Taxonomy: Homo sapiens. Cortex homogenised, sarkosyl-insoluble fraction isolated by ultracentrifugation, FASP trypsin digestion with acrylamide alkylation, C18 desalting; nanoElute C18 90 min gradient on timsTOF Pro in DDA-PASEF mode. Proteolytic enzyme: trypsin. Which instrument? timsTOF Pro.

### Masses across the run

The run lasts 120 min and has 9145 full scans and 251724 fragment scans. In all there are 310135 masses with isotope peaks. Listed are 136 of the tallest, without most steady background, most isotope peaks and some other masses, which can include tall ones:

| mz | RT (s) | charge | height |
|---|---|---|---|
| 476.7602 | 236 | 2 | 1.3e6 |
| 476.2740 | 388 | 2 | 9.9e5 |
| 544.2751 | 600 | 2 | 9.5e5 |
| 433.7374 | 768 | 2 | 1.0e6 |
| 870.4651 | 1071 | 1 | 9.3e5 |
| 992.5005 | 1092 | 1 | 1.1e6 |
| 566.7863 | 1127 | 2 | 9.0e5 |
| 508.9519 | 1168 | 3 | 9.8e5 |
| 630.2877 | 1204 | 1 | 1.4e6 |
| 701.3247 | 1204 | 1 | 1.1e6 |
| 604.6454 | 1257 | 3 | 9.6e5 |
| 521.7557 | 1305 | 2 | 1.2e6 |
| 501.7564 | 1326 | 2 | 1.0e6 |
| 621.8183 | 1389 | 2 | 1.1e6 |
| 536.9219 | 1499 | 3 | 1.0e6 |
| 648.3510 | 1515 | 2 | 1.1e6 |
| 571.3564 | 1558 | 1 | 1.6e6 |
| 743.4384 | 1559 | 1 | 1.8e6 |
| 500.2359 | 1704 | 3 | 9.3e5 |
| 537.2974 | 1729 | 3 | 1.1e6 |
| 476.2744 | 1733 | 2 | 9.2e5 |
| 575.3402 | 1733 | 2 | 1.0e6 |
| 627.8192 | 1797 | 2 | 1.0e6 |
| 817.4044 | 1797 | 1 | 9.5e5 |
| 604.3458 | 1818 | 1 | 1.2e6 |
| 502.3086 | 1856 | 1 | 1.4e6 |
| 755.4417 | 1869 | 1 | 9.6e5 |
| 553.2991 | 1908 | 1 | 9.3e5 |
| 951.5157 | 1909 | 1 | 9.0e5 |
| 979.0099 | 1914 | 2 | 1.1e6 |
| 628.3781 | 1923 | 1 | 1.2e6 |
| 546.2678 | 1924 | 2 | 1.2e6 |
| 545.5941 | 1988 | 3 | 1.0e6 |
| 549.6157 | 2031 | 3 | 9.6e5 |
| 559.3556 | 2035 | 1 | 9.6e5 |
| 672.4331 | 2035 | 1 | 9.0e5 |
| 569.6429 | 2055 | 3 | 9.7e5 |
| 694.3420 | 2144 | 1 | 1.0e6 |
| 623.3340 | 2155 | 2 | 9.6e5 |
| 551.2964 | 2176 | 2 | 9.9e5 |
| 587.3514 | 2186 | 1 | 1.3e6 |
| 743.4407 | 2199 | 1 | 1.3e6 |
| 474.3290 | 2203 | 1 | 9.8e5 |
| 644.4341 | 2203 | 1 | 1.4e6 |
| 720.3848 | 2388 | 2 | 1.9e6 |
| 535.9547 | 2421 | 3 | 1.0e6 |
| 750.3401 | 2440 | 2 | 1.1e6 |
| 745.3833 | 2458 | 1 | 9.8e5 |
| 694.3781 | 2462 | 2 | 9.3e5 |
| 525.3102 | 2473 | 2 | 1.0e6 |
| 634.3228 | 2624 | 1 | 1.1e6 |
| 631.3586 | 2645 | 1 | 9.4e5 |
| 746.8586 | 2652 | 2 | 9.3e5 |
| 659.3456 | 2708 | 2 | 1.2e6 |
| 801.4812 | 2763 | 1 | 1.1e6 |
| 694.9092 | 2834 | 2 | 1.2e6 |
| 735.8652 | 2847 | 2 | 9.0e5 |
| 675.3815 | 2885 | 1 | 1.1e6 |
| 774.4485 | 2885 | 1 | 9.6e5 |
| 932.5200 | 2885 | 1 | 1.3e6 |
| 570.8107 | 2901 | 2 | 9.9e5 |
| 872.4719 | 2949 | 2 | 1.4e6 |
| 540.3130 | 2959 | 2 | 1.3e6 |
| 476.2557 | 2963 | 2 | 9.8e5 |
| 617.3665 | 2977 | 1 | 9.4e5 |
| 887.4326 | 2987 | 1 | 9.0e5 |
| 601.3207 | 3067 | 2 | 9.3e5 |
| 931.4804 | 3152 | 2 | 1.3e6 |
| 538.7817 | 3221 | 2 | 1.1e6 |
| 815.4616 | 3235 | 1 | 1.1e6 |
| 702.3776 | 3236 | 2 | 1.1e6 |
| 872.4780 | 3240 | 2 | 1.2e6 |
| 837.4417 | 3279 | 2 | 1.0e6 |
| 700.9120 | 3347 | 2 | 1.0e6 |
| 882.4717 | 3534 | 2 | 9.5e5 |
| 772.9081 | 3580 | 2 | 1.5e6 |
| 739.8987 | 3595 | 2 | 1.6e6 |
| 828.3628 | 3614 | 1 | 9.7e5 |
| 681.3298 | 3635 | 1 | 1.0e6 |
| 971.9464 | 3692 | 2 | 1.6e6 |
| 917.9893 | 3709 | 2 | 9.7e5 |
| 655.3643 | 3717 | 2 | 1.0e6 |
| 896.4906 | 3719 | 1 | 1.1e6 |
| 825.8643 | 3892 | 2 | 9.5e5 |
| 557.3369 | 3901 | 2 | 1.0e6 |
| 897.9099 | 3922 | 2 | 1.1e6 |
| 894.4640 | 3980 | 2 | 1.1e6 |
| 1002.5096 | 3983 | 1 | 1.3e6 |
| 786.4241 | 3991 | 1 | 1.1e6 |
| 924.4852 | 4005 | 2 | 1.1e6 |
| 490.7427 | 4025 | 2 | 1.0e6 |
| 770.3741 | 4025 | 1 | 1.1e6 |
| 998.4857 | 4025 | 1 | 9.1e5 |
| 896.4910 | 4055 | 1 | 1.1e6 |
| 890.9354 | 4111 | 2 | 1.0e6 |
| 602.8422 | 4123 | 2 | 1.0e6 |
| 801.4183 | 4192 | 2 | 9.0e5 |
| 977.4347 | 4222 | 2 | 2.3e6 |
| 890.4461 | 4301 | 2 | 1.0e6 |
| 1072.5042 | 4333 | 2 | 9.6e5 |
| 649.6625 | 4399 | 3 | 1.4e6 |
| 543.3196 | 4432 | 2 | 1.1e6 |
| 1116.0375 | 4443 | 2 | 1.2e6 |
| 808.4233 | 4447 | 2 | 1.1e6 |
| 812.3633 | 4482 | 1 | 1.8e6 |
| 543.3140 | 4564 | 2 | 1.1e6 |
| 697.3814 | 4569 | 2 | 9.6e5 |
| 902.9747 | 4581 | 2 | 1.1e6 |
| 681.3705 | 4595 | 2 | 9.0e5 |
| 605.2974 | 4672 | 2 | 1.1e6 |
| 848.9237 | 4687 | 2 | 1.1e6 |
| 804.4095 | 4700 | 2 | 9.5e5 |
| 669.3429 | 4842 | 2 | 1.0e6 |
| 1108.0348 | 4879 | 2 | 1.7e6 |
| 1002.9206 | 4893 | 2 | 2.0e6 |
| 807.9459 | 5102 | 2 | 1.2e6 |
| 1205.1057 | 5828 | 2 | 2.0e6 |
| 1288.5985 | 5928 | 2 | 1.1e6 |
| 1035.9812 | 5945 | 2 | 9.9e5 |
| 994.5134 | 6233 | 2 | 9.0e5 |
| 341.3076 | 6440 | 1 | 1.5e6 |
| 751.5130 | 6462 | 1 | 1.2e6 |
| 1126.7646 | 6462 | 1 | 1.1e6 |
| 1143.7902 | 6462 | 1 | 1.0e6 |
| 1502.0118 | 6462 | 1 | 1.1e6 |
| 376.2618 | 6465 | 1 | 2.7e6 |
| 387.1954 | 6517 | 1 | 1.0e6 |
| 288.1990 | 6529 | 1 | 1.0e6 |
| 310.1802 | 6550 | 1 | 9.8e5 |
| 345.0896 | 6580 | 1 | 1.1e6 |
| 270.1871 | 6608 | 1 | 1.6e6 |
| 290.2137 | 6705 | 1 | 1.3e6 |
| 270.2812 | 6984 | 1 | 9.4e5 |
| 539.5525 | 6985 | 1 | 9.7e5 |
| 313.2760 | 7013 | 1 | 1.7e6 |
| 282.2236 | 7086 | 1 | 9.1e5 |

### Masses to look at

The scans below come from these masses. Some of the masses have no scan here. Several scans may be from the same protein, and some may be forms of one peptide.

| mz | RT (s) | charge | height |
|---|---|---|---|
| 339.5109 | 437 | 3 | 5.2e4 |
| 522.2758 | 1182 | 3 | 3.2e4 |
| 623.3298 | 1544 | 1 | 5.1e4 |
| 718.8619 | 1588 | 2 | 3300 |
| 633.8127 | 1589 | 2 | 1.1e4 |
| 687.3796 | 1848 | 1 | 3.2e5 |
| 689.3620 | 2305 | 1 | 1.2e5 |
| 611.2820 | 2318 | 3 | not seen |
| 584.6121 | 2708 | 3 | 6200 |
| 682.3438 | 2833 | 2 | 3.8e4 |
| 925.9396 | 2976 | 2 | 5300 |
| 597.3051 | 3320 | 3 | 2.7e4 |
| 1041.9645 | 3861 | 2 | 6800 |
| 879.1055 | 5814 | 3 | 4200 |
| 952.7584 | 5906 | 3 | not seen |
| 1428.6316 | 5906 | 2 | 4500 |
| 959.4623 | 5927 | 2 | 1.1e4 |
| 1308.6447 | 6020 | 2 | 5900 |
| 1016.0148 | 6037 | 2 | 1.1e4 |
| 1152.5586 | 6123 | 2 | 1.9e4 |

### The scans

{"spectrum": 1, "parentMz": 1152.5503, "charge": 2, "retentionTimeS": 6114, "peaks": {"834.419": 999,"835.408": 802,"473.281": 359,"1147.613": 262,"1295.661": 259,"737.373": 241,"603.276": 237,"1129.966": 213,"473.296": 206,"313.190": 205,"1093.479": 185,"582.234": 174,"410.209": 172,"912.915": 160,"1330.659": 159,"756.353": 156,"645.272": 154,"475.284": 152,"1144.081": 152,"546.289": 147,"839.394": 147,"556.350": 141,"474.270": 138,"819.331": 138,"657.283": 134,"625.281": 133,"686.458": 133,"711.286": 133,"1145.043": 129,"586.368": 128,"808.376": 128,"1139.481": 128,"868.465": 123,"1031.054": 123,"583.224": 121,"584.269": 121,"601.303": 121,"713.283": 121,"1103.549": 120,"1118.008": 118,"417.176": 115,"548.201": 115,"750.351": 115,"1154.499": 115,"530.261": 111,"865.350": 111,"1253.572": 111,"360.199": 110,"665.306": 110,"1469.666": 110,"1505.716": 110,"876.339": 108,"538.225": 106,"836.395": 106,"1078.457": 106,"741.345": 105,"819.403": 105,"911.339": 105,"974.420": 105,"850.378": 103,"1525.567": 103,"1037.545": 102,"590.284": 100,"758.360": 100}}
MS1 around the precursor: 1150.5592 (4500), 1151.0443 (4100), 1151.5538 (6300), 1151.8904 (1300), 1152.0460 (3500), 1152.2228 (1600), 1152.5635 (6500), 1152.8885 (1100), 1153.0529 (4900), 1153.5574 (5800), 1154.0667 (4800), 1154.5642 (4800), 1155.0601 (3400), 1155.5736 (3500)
Assignment: not identified

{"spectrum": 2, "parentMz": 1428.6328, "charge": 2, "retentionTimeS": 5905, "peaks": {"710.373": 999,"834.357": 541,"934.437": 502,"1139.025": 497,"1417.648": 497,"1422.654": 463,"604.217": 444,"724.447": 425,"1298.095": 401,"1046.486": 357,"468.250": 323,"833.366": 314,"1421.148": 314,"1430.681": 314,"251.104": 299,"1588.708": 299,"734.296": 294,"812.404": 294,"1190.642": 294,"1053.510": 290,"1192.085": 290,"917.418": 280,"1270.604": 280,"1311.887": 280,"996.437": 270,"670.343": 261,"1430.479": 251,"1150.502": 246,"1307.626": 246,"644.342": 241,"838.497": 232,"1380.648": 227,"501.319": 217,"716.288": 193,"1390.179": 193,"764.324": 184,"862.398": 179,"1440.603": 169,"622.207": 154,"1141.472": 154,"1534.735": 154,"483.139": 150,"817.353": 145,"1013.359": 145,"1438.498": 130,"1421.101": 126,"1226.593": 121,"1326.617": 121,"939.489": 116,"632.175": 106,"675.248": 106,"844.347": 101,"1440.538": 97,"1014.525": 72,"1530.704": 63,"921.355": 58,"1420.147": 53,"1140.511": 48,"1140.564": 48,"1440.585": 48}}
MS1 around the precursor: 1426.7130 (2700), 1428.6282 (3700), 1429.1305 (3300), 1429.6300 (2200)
Assignment: FDENDVITC[Propionamide]FANFESDEVELSYAK
Conf.: fairly confident, 85%
Alternatives: something unlisted (doubtful, 15%)
Protein: Heterogeneous nuclear ribonucleoprotein U (HNRNPU, Q00839)
Interpreted peaks: 468.25 = y4, 710.37 = y6, 833.37 = b7, 1053.51 = y9, 1140.56 = y10, 1440.60 = b12, 1530.70 = y13

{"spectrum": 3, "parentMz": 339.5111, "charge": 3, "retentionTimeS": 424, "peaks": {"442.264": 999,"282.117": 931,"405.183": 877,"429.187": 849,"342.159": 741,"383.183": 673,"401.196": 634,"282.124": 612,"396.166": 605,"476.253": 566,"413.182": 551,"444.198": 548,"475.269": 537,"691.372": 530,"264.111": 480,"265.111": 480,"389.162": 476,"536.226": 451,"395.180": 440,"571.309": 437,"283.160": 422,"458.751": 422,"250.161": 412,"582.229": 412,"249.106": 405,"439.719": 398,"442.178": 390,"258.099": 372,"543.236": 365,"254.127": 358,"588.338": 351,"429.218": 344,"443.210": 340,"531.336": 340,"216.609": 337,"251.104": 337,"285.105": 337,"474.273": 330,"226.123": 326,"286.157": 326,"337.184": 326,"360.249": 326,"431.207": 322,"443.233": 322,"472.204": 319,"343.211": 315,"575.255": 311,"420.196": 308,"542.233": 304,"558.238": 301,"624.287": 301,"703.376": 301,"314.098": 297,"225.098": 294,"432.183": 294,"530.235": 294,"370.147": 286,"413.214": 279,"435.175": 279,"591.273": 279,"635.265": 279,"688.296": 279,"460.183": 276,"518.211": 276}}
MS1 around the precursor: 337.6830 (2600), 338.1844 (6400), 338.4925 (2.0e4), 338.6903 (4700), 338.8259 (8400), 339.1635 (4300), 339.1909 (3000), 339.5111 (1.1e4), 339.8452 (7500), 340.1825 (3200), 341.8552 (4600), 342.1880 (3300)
Assignment: unknown

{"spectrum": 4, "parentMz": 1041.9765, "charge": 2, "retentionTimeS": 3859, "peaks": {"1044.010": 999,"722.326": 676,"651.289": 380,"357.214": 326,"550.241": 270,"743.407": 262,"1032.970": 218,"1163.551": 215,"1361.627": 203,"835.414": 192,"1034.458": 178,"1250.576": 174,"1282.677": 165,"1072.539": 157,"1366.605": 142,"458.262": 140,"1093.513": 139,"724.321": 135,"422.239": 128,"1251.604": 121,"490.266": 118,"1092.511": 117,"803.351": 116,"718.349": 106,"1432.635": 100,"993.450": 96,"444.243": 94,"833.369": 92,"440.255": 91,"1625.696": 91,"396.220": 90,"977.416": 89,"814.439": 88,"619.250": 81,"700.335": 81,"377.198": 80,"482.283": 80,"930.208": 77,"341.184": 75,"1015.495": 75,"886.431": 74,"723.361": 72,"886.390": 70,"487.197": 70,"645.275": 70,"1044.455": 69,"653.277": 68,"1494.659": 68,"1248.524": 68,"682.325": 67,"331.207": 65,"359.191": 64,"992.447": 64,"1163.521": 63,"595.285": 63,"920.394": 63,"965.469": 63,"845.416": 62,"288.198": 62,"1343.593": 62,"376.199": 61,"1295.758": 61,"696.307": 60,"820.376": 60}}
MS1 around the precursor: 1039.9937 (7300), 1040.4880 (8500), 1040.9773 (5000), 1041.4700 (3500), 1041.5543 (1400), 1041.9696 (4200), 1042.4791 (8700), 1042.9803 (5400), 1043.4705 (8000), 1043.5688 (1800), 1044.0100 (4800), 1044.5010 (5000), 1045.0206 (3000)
Assignment: GTLSVMEDSAQEIATC[Propionamide]NSR
Conf.: confident, 99%
Protein: Basal cell adhesion molecule (BCAM, P50895)
Interpreted peaks: 341.18 = b4-H2O, 359.19 = b4, 376.20 = y3, 440.26 = b5-H2O, 458.26 = b5, 550.24 = y4, 651.29 = y5, 700.34 = b7-H2O, 718.35 = b7, 722.33 = y6, 833.37 = b8, 835.41 = y7, 920.39 = b9, 1032.97 = p-H2O++, 1092.51 = y9, 1093.51 = y9 isotope, 1163.55 = y10, 1248.52 = b12, 1250.58 = y11, 1343.59 = b13-H2O, 1361.63 = b13, 1432.64 = b14, 1494.66 = y13, 1625.70 = y14

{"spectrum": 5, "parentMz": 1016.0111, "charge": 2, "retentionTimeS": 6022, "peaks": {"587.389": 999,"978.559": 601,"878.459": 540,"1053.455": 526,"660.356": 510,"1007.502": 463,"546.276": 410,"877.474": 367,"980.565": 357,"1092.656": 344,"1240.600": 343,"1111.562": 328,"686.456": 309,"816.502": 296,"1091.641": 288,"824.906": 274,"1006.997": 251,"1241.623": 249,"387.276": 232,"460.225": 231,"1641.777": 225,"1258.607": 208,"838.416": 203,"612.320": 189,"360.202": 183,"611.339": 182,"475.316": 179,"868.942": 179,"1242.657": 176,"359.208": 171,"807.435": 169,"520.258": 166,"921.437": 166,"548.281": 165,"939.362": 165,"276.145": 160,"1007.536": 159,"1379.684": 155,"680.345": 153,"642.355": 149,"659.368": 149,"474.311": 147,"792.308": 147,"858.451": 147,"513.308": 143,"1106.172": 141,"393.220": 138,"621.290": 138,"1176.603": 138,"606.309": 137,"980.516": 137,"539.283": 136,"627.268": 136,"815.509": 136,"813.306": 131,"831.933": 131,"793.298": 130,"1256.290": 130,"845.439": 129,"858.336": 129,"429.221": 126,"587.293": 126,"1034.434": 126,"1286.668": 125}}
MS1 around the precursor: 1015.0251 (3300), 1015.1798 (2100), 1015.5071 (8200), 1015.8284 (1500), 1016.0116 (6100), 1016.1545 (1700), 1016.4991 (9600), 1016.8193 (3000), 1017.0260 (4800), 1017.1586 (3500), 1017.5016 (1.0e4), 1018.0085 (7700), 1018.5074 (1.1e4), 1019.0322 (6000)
Assignment: LSASSLTMESFAFLWAGGR
Conf.: fairly confident, 90%
Protein: Heterogeneous nuclear ribonucleoprotein U (HNRNPU, Q00839)
Interpreted peaks: 360.20 = y4, 546.28 = y5, 642.36 = b7-H2O, 659.37 = y6, 660.36 = b7, 877.47 = y8, 1007.00 = p-H2O++, 1007.50 = p-NH3++, 1111.56 = y10, 1240.60 = y11

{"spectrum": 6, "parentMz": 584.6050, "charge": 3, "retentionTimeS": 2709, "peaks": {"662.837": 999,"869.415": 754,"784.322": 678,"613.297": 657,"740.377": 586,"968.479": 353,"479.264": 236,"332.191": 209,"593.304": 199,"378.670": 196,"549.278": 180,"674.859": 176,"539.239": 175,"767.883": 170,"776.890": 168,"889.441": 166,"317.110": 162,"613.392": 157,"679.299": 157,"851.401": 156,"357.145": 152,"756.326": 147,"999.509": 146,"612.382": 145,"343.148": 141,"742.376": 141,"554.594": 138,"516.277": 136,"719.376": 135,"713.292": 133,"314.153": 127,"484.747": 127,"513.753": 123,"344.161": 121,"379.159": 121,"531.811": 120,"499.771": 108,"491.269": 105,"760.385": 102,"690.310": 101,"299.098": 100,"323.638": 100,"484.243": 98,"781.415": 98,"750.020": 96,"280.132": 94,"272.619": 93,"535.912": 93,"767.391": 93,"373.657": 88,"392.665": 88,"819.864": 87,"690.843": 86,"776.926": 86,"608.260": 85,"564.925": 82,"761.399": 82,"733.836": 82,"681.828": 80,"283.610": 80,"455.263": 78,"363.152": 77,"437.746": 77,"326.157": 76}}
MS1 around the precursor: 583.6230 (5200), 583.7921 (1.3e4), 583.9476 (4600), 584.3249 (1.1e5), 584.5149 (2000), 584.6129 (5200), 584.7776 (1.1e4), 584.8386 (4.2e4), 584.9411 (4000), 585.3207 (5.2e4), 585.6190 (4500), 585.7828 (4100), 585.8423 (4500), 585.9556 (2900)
Assignment: LC[Propionamide]HNC[Propionamide]AVEFNFGQK
Conf.: confident, 99%
Protein: Heterogeneous nuclear ribonucleoprotein U (HNRNPU, Q00839)
Interpreted peaks: 332.19 = y3, 357.15 = b5++, 392.67 = b6++, 479.26 = y4, 484.75 = y8++, 539.24 = b4, 593.30 = y5, 713.29 = b5, 740.38 = y6, 756.33 = a6, 784.32 = b6, 819.86 = y13++, 851.40 = y7-H2O, 869.42 = y7, 968.48 = y8

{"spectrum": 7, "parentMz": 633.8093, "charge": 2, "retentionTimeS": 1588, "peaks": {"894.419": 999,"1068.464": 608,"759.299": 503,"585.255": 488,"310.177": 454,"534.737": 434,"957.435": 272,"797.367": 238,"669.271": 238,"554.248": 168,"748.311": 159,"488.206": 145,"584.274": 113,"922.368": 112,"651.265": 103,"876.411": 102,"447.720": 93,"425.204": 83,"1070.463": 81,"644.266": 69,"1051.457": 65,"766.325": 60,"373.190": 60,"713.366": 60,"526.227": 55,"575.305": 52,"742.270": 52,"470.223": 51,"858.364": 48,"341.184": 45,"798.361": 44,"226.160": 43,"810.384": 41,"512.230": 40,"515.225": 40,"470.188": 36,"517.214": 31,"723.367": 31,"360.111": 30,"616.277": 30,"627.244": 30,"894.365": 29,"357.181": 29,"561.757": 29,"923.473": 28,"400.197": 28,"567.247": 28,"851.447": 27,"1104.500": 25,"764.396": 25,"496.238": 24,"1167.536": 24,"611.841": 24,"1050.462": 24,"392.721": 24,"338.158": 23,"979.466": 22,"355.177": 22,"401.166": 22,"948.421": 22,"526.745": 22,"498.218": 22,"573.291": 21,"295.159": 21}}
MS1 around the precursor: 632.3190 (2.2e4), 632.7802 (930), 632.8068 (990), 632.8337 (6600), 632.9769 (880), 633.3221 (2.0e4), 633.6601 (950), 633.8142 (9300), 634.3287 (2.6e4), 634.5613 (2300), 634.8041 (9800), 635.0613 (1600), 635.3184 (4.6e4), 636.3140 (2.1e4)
Assignment: VVC[Propionamide]PKDEDYK
Conf.: confident, 99%
Protein: Heterogeneous nuclear ribonucleoprotein U (HNRNPU, Q00839)
Interpreted peaks: 310.18 = y2, 341.18 = int. PKD, 355.18 = b3-H2O, 373.19 = b3, 425.20 = y3, 470.22 = int. PKDE, 515.23 = int. C[Propionamide]PKD, 526.23 = y8-NH3++, 534.74 = y8++, 554.25 = y4, 584.27 = y9++, 585.26 = int. PKDED, 651.27 = y5-H2O, 669.27 = y5, 713.37 = b6, 748.31 = int. PKDEDY, 797.37 = y6, 876.41 = y7-H2O, 894.42 = y7, 957.44 = b8, 1050.46 = y8-H2O, 1068.46 = y8, 1167.54 = y9

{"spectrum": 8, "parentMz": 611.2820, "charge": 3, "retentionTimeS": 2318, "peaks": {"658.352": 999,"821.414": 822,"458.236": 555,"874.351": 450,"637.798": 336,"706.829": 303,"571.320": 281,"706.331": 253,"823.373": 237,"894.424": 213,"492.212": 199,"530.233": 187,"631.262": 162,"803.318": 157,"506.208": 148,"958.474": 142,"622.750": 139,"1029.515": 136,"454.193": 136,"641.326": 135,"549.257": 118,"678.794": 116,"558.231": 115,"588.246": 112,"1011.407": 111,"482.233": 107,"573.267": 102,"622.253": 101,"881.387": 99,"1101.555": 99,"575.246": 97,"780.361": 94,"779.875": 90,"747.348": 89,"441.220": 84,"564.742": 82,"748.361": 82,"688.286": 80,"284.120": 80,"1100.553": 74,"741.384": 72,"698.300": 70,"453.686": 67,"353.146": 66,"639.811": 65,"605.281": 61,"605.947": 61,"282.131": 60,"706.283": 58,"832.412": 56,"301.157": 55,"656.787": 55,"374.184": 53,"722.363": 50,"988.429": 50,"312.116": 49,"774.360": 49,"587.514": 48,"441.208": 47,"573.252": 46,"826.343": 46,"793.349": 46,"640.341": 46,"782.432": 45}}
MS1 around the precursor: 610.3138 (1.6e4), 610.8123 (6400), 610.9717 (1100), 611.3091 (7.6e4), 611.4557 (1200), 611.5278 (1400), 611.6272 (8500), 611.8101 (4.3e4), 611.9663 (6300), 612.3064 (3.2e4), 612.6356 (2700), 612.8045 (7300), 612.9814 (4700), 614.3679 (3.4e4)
Assignment: DASFHC[Propionamide]AAHYSLPEGR
Conf.: confident, 99%
Protein: Basal cell adhesion molecule (BCAM, P50895)
Interpreted peaks: 441.21 = y4-NH3, 458.24 = y4, 506.21 = b9++, 530.23 = a5, 549.26 = y14+++, 558.23 = b5, 571.32 = y5, 622.25 = b11-H2O++, 622.75 = b11-H2O++ isotope, 631.26 = b11++, 637.80 = y11++, 640.34 = y6-H2O, 641.33 = y6-NH3, 658.35 = y6, 678.79 = b12-H2O++, 706.33 = y12++, 706.83 = y12++ isotope, 803.32 = b7, 821.41 = y7, 823.37 = y14++, 874.35 = b8, 958.47 = y8, 1011.41 = b9, 1029.52 = y9, 1100.55 = y10, 1101.56 = y10 isotope

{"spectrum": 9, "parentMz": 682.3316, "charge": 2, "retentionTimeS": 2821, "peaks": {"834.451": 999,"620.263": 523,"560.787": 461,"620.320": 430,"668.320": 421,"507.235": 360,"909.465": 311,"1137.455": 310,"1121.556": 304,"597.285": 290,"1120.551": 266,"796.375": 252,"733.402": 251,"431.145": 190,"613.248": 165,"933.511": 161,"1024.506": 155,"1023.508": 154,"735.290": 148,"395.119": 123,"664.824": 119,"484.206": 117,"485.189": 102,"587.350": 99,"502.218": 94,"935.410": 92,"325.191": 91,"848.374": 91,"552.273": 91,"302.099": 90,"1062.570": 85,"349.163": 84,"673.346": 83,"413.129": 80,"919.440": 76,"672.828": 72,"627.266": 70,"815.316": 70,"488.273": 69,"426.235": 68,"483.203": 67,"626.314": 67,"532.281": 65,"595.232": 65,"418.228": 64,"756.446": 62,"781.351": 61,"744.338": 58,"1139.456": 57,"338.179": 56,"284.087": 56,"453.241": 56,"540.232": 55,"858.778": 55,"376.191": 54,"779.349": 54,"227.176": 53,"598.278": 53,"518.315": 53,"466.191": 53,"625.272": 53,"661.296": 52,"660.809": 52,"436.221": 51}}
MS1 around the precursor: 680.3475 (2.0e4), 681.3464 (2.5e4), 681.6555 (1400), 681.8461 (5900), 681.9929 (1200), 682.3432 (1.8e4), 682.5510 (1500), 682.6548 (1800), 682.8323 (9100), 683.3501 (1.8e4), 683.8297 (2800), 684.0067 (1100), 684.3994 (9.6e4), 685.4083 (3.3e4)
Assignment: EGDEVTLIC[Propionamide]SAR
Conf.: confident, 99%
Protein: Basal cell adhesion molecule (BCAM, P50895)
Interpreted peaks: 284.09 = b3-H2O, 302.10 = b3, 413.13 = b4-H2O, 431.15 = b4, 507.24 = y4, 613.25 = b6-H2O, 620.32 = y5, 733.40 = y6, 744.34 = b7, 834.45 = y7, 933.51 = y8, 1062.57 = y9

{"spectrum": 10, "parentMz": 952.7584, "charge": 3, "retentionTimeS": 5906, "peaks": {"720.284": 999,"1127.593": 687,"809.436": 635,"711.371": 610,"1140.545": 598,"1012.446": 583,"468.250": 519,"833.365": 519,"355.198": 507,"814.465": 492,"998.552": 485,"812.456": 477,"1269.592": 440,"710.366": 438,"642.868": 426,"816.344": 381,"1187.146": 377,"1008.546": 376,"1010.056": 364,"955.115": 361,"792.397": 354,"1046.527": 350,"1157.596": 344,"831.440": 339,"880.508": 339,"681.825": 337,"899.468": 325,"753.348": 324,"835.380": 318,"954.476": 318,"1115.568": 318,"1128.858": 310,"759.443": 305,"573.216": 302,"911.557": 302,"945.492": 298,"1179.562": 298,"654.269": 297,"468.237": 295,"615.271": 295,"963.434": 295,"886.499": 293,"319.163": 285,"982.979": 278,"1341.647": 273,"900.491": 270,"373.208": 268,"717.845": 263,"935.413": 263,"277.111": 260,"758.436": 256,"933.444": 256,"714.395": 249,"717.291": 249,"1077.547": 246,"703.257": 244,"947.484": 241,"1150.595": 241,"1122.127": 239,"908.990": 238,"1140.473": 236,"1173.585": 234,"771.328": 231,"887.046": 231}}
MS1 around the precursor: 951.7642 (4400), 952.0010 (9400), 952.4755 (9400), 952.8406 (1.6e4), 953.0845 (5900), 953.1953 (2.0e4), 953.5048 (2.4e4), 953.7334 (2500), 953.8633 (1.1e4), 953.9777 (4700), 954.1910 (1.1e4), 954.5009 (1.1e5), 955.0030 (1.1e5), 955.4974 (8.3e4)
The same neutral mass as scan 2, at another charge and at about the same time. Recurring here: that scan's b7, y4, y6 and y10.
Assignment: FDENDVITC[Propionamide]FANFESDEVELSYAK
Conf.: fairly confident, 90%
Protein: Heterogeneous nuclear ribonucleoprotein U (HNRNPU, Q00839)
Interpreted peaks: 468.25 = y4, 703.26 = b6-NH3, 710.37 = y6, 720.28 = b6, 809.44 = y7, 816.34 = b7-NH3, 833.37 = b7, 1012.45 = y17++, 1140.55 = y10, 1269.59 = y11

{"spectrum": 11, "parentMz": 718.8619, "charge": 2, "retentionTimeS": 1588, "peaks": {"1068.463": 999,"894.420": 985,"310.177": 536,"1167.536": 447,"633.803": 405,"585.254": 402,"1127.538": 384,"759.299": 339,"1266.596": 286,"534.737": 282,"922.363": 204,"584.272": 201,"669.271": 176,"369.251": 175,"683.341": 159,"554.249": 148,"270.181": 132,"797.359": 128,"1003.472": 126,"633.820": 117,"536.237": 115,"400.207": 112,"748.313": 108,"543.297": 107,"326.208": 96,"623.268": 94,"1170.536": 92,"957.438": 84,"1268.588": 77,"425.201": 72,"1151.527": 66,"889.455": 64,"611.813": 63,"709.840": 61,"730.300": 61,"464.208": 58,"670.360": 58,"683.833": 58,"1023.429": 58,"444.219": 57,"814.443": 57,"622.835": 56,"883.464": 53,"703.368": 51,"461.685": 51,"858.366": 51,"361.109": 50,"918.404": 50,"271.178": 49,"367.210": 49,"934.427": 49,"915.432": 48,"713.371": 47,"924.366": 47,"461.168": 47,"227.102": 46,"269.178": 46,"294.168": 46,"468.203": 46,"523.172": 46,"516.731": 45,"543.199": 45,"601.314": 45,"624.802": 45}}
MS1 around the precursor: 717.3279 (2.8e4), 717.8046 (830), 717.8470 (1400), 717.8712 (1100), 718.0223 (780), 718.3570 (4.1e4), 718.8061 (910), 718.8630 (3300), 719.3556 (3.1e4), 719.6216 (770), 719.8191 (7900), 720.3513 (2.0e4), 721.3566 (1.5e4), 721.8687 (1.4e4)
Against scan 7, the neutral mass is about 170.11 Da heavier. Shared peaks include scan 7's y4, y5, y6, y7, y8, y8++, y9 and y9++. Moved by the same mass: that scan's b3 to 543.30 (b5 here), b6 to 883.46 (b8 here), b8 to 1127.54 (b10 here).
Assignment: AVVVC[Propionamide]PKDEDYK
Conf.: confident, 99%
Protein: Heterogeneous nuclear ribonucleoprotein U (HNRNPU, Q00839)
Interpreted peaks: 270.18 = b3, 310.18 = y2, 369.25 = b4, 425.20 = y3, 534.74 = y8++, 536.24 = y4-H2O, 543.30 = b5, 554.25 = y4, 584.27 = y9++, 585.25 = int. PKDED, 624.80 = y10-H2O++, 633.80 = y10++, 669.27 = y5, 683.34 = y11++, 709.84 = p-H2O++, 748.31 = int. PKDEDY, 797.36 = y6, 883.46 = b8, 894.42 = y7, 1068.46 = y8, 1127.54 = b10, 1167.54 = y9, 1266.60 = y10

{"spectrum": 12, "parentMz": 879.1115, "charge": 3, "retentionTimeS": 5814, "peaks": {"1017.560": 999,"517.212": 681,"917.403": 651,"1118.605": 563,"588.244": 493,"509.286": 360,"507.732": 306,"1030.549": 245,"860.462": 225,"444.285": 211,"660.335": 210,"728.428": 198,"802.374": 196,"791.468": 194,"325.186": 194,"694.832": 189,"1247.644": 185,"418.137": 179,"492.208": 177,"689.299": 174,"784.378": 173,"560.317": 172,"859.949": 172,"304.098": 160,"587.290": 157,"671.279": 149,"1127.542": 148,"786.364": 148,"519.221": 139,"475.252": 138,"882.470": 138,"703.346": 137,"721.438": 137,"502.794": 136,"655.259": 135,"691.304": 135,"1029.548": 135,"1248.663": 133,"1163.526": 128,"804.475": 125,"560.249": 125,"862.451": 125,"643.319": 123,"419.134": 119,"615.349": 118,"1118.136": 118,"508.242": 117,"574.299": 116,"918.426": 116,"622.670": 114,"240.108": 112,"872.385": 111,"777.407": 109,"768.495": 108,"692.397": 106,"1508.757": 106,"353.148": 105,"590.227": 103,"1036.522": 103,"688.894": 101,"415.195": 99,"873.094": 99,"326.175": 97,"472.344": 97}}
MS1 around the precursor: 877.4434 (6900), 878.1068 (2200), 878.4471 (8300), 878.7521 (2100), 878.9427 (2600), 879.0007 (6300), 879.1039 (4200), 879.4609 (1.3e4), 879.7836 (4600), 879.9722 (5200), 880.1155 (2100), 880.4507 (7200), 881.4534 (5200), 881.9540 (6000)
Assignment: C[Propionamide]ENVATLDPINFETPEAYISLPK
Conf.: confident, 99%
Protein: Neurexin-3 (NRXN3, Q9Y4C0)
Interpreted peaks: 304.10 = b2, 325.19 = int. PIN, 418.14 = b3, 444.29 = y4, 492.21 = int. NFET, 509.29 = y9++, 517.21 = b4, 560.25 = a5, 588.24 = b5, 671.28 = b6-H2O, 689.30 = b6, 784.38 = b7-H2O, 791.47 = y7, 802.37 = b7, 859.95 = y15++, 873.09 = p-H2O+++, 917.40 = b8, 1017.56 = y9, 1118.61 = y10, 1127.54 = b10, 1247.64 = y11, 1508.76 = y13

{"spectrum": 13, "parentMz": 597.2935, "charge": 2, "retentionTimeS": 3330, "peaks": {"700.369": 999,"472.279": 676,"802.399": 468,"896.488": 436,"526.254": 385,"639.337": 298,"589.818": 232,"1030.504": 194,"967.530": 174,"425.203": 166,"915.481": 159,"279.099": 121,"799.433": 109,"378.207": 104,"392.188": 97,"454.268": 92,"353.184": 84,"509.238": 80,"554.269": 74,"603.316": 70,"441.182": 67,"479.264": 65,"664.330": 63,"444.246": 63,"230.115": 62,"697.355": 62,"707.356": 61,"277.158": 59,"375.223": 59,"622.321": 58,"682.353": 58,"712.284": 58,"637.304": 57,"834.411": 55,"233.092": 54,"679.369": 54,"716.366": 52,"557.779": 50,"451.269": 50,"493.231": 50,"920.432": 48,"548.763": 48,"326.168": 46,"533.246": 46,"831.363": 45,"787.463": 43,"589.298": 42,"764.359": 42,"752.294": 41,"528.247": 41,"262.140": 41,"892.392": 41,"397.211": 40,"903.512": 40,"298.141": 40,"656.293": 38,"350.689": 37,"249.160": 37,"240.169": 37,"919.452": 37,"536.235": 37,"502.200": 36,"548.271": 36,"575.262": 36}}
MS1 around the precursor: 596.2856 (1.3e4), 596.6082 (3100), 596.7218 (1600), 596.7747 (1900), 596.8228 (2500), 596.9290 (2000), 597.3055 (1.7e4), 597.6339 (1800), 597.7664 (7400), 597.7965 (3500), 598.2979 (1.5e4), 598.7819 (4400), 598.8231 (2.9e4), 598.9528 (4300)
Assignment: YDLYITYDK
Conf.: confident, 99%
Protein: Ubiquitin-like-conjugating enzyme ATG3 (ATG3, Q9NT62)
Interpreted peaks: 262.14 = y2, 279.10 = b2, 392.19 = b3, 425.20 = y3, 493.23 = int. ITYD, 526.25 = y4, 622.32 = y5-NH3, 639.34 = y5, 802.40 = y6, 915.48 = y7, 1030.50 = y8

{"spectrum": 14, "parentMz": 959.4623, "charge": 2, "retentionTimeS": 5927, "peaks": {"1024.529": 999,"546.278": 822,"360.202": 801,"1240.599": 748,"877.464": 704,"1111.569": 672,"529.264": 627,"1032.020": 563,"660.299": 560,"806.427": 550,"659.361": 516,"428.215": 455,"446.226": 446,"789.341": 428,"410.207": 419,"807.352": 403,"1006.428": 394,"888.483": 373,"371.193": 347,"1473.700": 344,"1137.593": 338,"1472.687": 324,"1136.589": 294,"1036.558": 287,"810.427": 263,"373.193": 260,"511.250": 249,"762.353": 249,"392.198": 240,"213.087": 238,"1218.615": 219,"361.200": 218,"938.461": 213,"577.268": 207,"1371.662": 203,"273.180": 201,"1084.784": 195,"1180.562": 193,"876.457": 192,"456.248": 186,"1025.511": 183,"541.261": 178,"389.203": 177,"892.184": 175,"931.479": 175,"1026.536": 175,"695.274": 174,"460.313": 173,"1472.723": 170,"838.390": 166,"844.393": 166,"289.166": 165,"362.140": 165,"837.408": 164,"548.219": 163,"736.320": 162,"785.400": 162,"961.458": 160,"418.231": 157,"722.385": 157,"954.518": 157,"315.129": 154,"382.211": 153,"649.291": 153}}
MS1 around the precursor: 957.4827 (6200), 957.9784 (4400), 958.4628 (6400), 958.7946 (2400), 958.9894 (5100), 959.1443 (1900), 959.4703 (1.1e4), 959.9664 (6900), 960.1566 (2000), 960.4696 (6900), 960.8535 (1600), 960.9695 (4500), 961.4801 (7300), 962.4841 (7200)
Compared with scan 5, this peptide measures about 113.10 Da lighter. The peaks in common include scan 5's y4, y5, y6, y8, y10 and y11.
Assignment: SASSLTMESFAFLWAGGR
Conf.: confident, 99%
Protein: Heterogeneous nuclear ribonucleoprotein U (HNRNPU, Q00839)
Interpreted peaks: 289.17 = y3, 315.13 = b4-H2O, 360.20 = y4, 362.14 = int. TME, 389.20 = int. SSLT, 418.23 = a5, 428.22 = b5-H2O, 446.23 = b5, 529.26 = b6-H2O, 546.28 = y5, 659.36 = y6, 660.30 = b7-H2O, 789.34 = b8-H2O, 806.43 = y7, 807.35 = b8, 877.46 = y8, 1024.53 = y9, 1111.57 = y10, 1240.60 = y11, 1371.66 = y12, 1472.69 = y13, 1473.70 = y13 isotope

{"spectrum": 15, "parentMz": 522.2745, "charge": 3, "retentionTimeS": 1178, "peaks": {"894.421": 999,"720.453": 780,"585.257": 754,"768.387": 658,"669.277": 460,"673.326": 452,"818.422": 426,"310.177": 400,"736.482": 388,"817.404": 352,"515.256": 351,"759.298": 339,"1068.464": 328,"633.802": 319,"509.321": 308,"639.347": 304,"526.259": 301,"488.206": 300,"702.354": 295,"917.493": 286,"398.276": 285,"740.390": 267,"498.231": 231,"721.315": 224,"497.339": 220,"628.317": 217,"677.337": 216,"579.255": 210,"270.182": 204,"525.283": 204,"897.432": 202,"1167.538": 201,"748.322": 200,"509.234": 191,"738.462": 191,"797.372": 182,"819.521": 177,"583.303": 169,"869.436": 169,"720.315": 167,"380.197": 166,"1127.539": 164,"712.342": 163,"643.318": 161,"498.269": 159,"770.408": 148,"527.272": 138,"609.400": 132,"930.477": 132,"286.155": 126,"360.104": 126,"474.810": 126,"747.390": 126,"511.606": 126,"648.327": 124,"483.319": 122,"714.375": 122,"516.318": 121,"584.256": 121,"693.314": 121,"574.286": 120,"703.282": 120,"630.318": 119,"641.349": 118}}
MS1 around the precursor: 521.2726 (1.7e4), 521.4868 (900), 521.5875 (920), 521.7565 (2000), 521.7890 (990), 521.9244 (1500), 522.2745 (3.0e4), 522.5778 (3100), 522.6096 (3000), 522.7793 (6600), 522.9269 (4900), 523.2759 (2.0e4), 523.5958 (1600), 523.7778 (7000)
Against scan 11, this peptide measures about 128.09 Da heavier. Shared peaks include that scan's y2, y5, y6, y7, y8, y9 and y10++. Shifted by that mass: that scan's b3 to 398.28 (b4 here), b4 to 497.34 (b5 here).
Assignment: KAVVVC[Propionamide]PKDEDYK
Conf.: confident, 99%
Protein: Heterogeneous nuclear ribonucleoprotein U (HNRNPU, Q00839)
Interpreted peaks: 270.18 = int. AVV, 310.18 = y2, 360.10 = int. DED, 398.28 = b4, 497.34 = b5, 628.32 = b11++, 633.80 = y10++, 669.28 = y5, 797.37 = y6, 894.42 = y7, 1068.46 = y8, 1167.54 = y9

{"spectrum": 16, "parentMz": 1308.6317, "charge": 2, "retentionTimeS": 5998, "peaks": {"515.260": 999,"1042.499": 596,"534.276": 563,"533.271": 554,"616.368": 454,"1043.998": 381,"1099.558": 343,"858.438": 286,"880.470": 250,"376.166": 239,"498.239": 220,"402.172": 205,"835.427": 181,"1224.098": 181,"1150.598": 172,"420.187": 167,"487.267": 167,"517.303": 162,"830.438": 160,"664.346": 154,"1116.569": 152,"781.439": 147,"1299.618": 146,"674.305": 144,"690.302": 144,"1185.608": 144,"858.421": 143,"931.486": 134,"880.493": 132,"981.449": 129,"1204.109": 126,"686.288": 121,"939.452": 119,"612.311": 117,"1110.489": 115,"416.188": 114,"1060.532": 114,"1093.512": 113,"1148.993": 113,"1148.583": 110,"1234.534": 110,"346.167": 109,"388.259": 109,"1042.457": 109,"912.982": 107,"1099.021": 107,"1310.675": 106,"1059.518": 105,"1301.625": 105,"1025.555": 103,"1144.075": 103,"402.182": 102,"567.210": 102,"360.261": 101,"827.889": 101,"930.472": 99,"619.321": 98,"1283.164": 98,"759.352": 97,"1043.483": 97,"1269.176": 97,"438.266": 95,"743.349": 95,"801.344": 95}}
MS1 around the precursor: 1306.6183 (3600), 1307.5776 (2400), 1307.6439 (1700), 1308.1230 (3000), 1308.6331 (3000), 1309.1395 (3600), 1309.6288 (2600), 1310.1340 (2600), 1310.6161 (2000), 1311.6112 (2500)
Assignment: GNFTLPEVAEC[Propionamide]FDEITYVELQK
Conf.: fairly confident, 90%
Protein: Heterogeneous nuclear ribonucleoprotein U (HNRNPU, Q00839)
Interpreted peaks: 388.26 = y3, 402.18 = b4-H2O, 420.19 = b4, 515.26 = b5-H2O, 517.30 = y4, 533.27 = b5, 612.31 = b6-H2O, 616.37 = y5, 830.44 = a8, 858.44 = b8, 880.47 = y7, 1042.50 = y17++, 1099.02 = y18++, 1299.62 = p-H2O++

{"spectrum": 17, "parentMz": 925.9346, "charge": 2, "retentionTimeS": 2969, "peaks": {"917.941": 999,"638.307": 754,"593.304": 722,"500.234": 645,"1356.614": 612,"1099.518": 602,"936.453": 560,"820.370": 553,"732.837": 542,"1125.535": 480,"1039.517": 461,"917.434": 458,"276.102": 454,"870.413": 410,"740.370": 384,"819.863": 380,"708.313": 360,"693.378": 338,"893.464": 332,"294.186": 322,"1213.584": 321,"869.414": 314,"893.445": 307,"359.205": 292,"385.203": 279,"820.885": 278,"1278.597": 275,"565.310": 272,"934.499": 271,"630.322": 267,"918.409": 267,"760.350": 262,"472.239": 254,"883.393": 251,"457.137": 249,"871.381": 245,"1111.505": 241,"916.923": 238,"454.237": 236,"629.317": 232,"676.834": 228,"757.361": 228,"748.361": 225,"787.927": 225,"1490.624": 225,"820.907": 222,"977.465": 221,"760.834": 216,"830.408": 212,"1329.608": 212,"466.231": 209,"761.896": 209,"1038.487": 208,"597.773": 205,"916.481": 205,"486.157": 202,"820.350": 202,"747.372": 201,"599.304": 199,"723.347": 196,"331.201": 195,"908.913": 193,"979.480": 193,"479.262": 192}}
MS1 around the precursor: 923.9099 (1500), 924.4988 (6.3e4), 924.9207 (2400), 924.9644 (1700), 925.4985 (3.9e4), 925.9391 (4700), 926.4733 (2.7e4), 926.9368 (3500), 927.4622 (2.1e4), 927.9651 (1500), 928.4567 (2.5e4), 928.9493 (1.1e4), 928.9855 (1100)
Compared with scan 6, the neutral mass is about 99.06 Da heavier. Recurring here: scan 6's y4, y5, y6, y7 and y13++. Shifted by that mass: scan 6's b4 to 638.31 (b5 here), b6 to 883.39 (b7 here).
Assignment: VLC[Propionamide]HNC[Propionamide]AVEFNFGQK
Conf.: confident, 99%
Protein: Heterogeneous nuclear ribonucleoprotein U (HNRNPU, Q00839)
Interpreted peaks: 479.26 = y4, 593.30 = y5, 638.31 = b5, 723.35 = y6-NH3, 732.84 = y12++, 740.37 = y6, 760.35 = b12++, 819.86 = y13++, 820.37 = y13++ isotope, 869.41 = y7, 883.39 = b7, 916.92 = p-H2O++, 917.43 = p-NH3++, 917.94 = p-NH3++ isotope, 1039.52 = y9, 1111.51 = b9

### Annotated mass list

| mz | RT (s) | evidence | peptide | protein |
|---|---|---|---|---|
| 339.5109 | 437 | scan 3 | no label | - |
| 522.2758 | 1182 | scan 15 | KAVVVC[Propionamide]PKDEDYK | HNRNPU |
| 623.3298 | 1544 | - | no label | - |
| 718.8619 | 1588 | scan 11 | AVVVC[Propionamide]PKDEDYK | HNRNPU |
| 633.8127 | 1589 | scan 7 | VVC[Propionamide]PKDEDYK | HNRNPU |
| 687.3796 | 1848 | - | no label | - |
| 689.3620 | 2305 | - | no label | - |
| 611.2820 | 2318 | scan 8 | DASFHC[Propionamide]AAHYSLPEGR | BCAM |
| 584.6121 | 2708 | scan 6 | LC[Propionamide]HNC[Propionamide]AVEFNFGQK | HNRNPU |
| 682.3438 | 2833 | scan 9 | EGDEVTLIC[Propionamide]SAR | BCAM |
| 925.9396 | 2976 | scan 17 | VLC[Propionamide]HNC[Propionamide]AVEFNFGQK | HNRNPU |
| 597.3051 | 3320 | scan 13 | YDLYITYDK | ATG3 |
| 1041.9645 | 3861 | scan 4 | GTLSVMEDSAQEIATC[Propionamide]NSR | BCAM |
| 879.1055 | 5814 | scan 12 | C[Propionamide]ENVATLDPINFETPEAYISLPK | NRXN3 |
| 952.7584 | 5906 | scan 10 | FDENDVITC[Propionamide]FANFESDEVELSYAK | HNRNPU |
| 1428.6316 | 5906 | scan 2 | FDENDVITC[Propionamide]FANFESDEVELSYAK | HNRNPU |
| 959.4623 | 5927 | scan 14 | SASSLTMESFAFLWAGGR | HNRNPU |
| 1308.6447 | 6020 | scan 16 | GNFTLPEVAEC[Propionamide]FDEITYVELQK | HNRNPU |
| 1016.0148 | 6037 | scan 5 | LSASSLTMESFAFLWAGGR | HNRNPU |
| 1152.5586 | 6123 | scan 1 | no label | - |

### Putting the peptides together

- Scans 2, 5, 6, 7, 10, 11, 14, 15, 16 and 17: 9 peptides of Heterogeneous nuclear ribonucleoprotein U (HNRNPU, Q00839). These scans cover residues 306-324, 400-423, 448-462, 602-614 and 638-659 of its 825 residues.
- Scans 4, 8 and 9: 3 peptides of Basal cell adhesion molecule (BCAM, P50895). These scans cover residues 157-175, 232-247 and 465-476 of its 628 residues.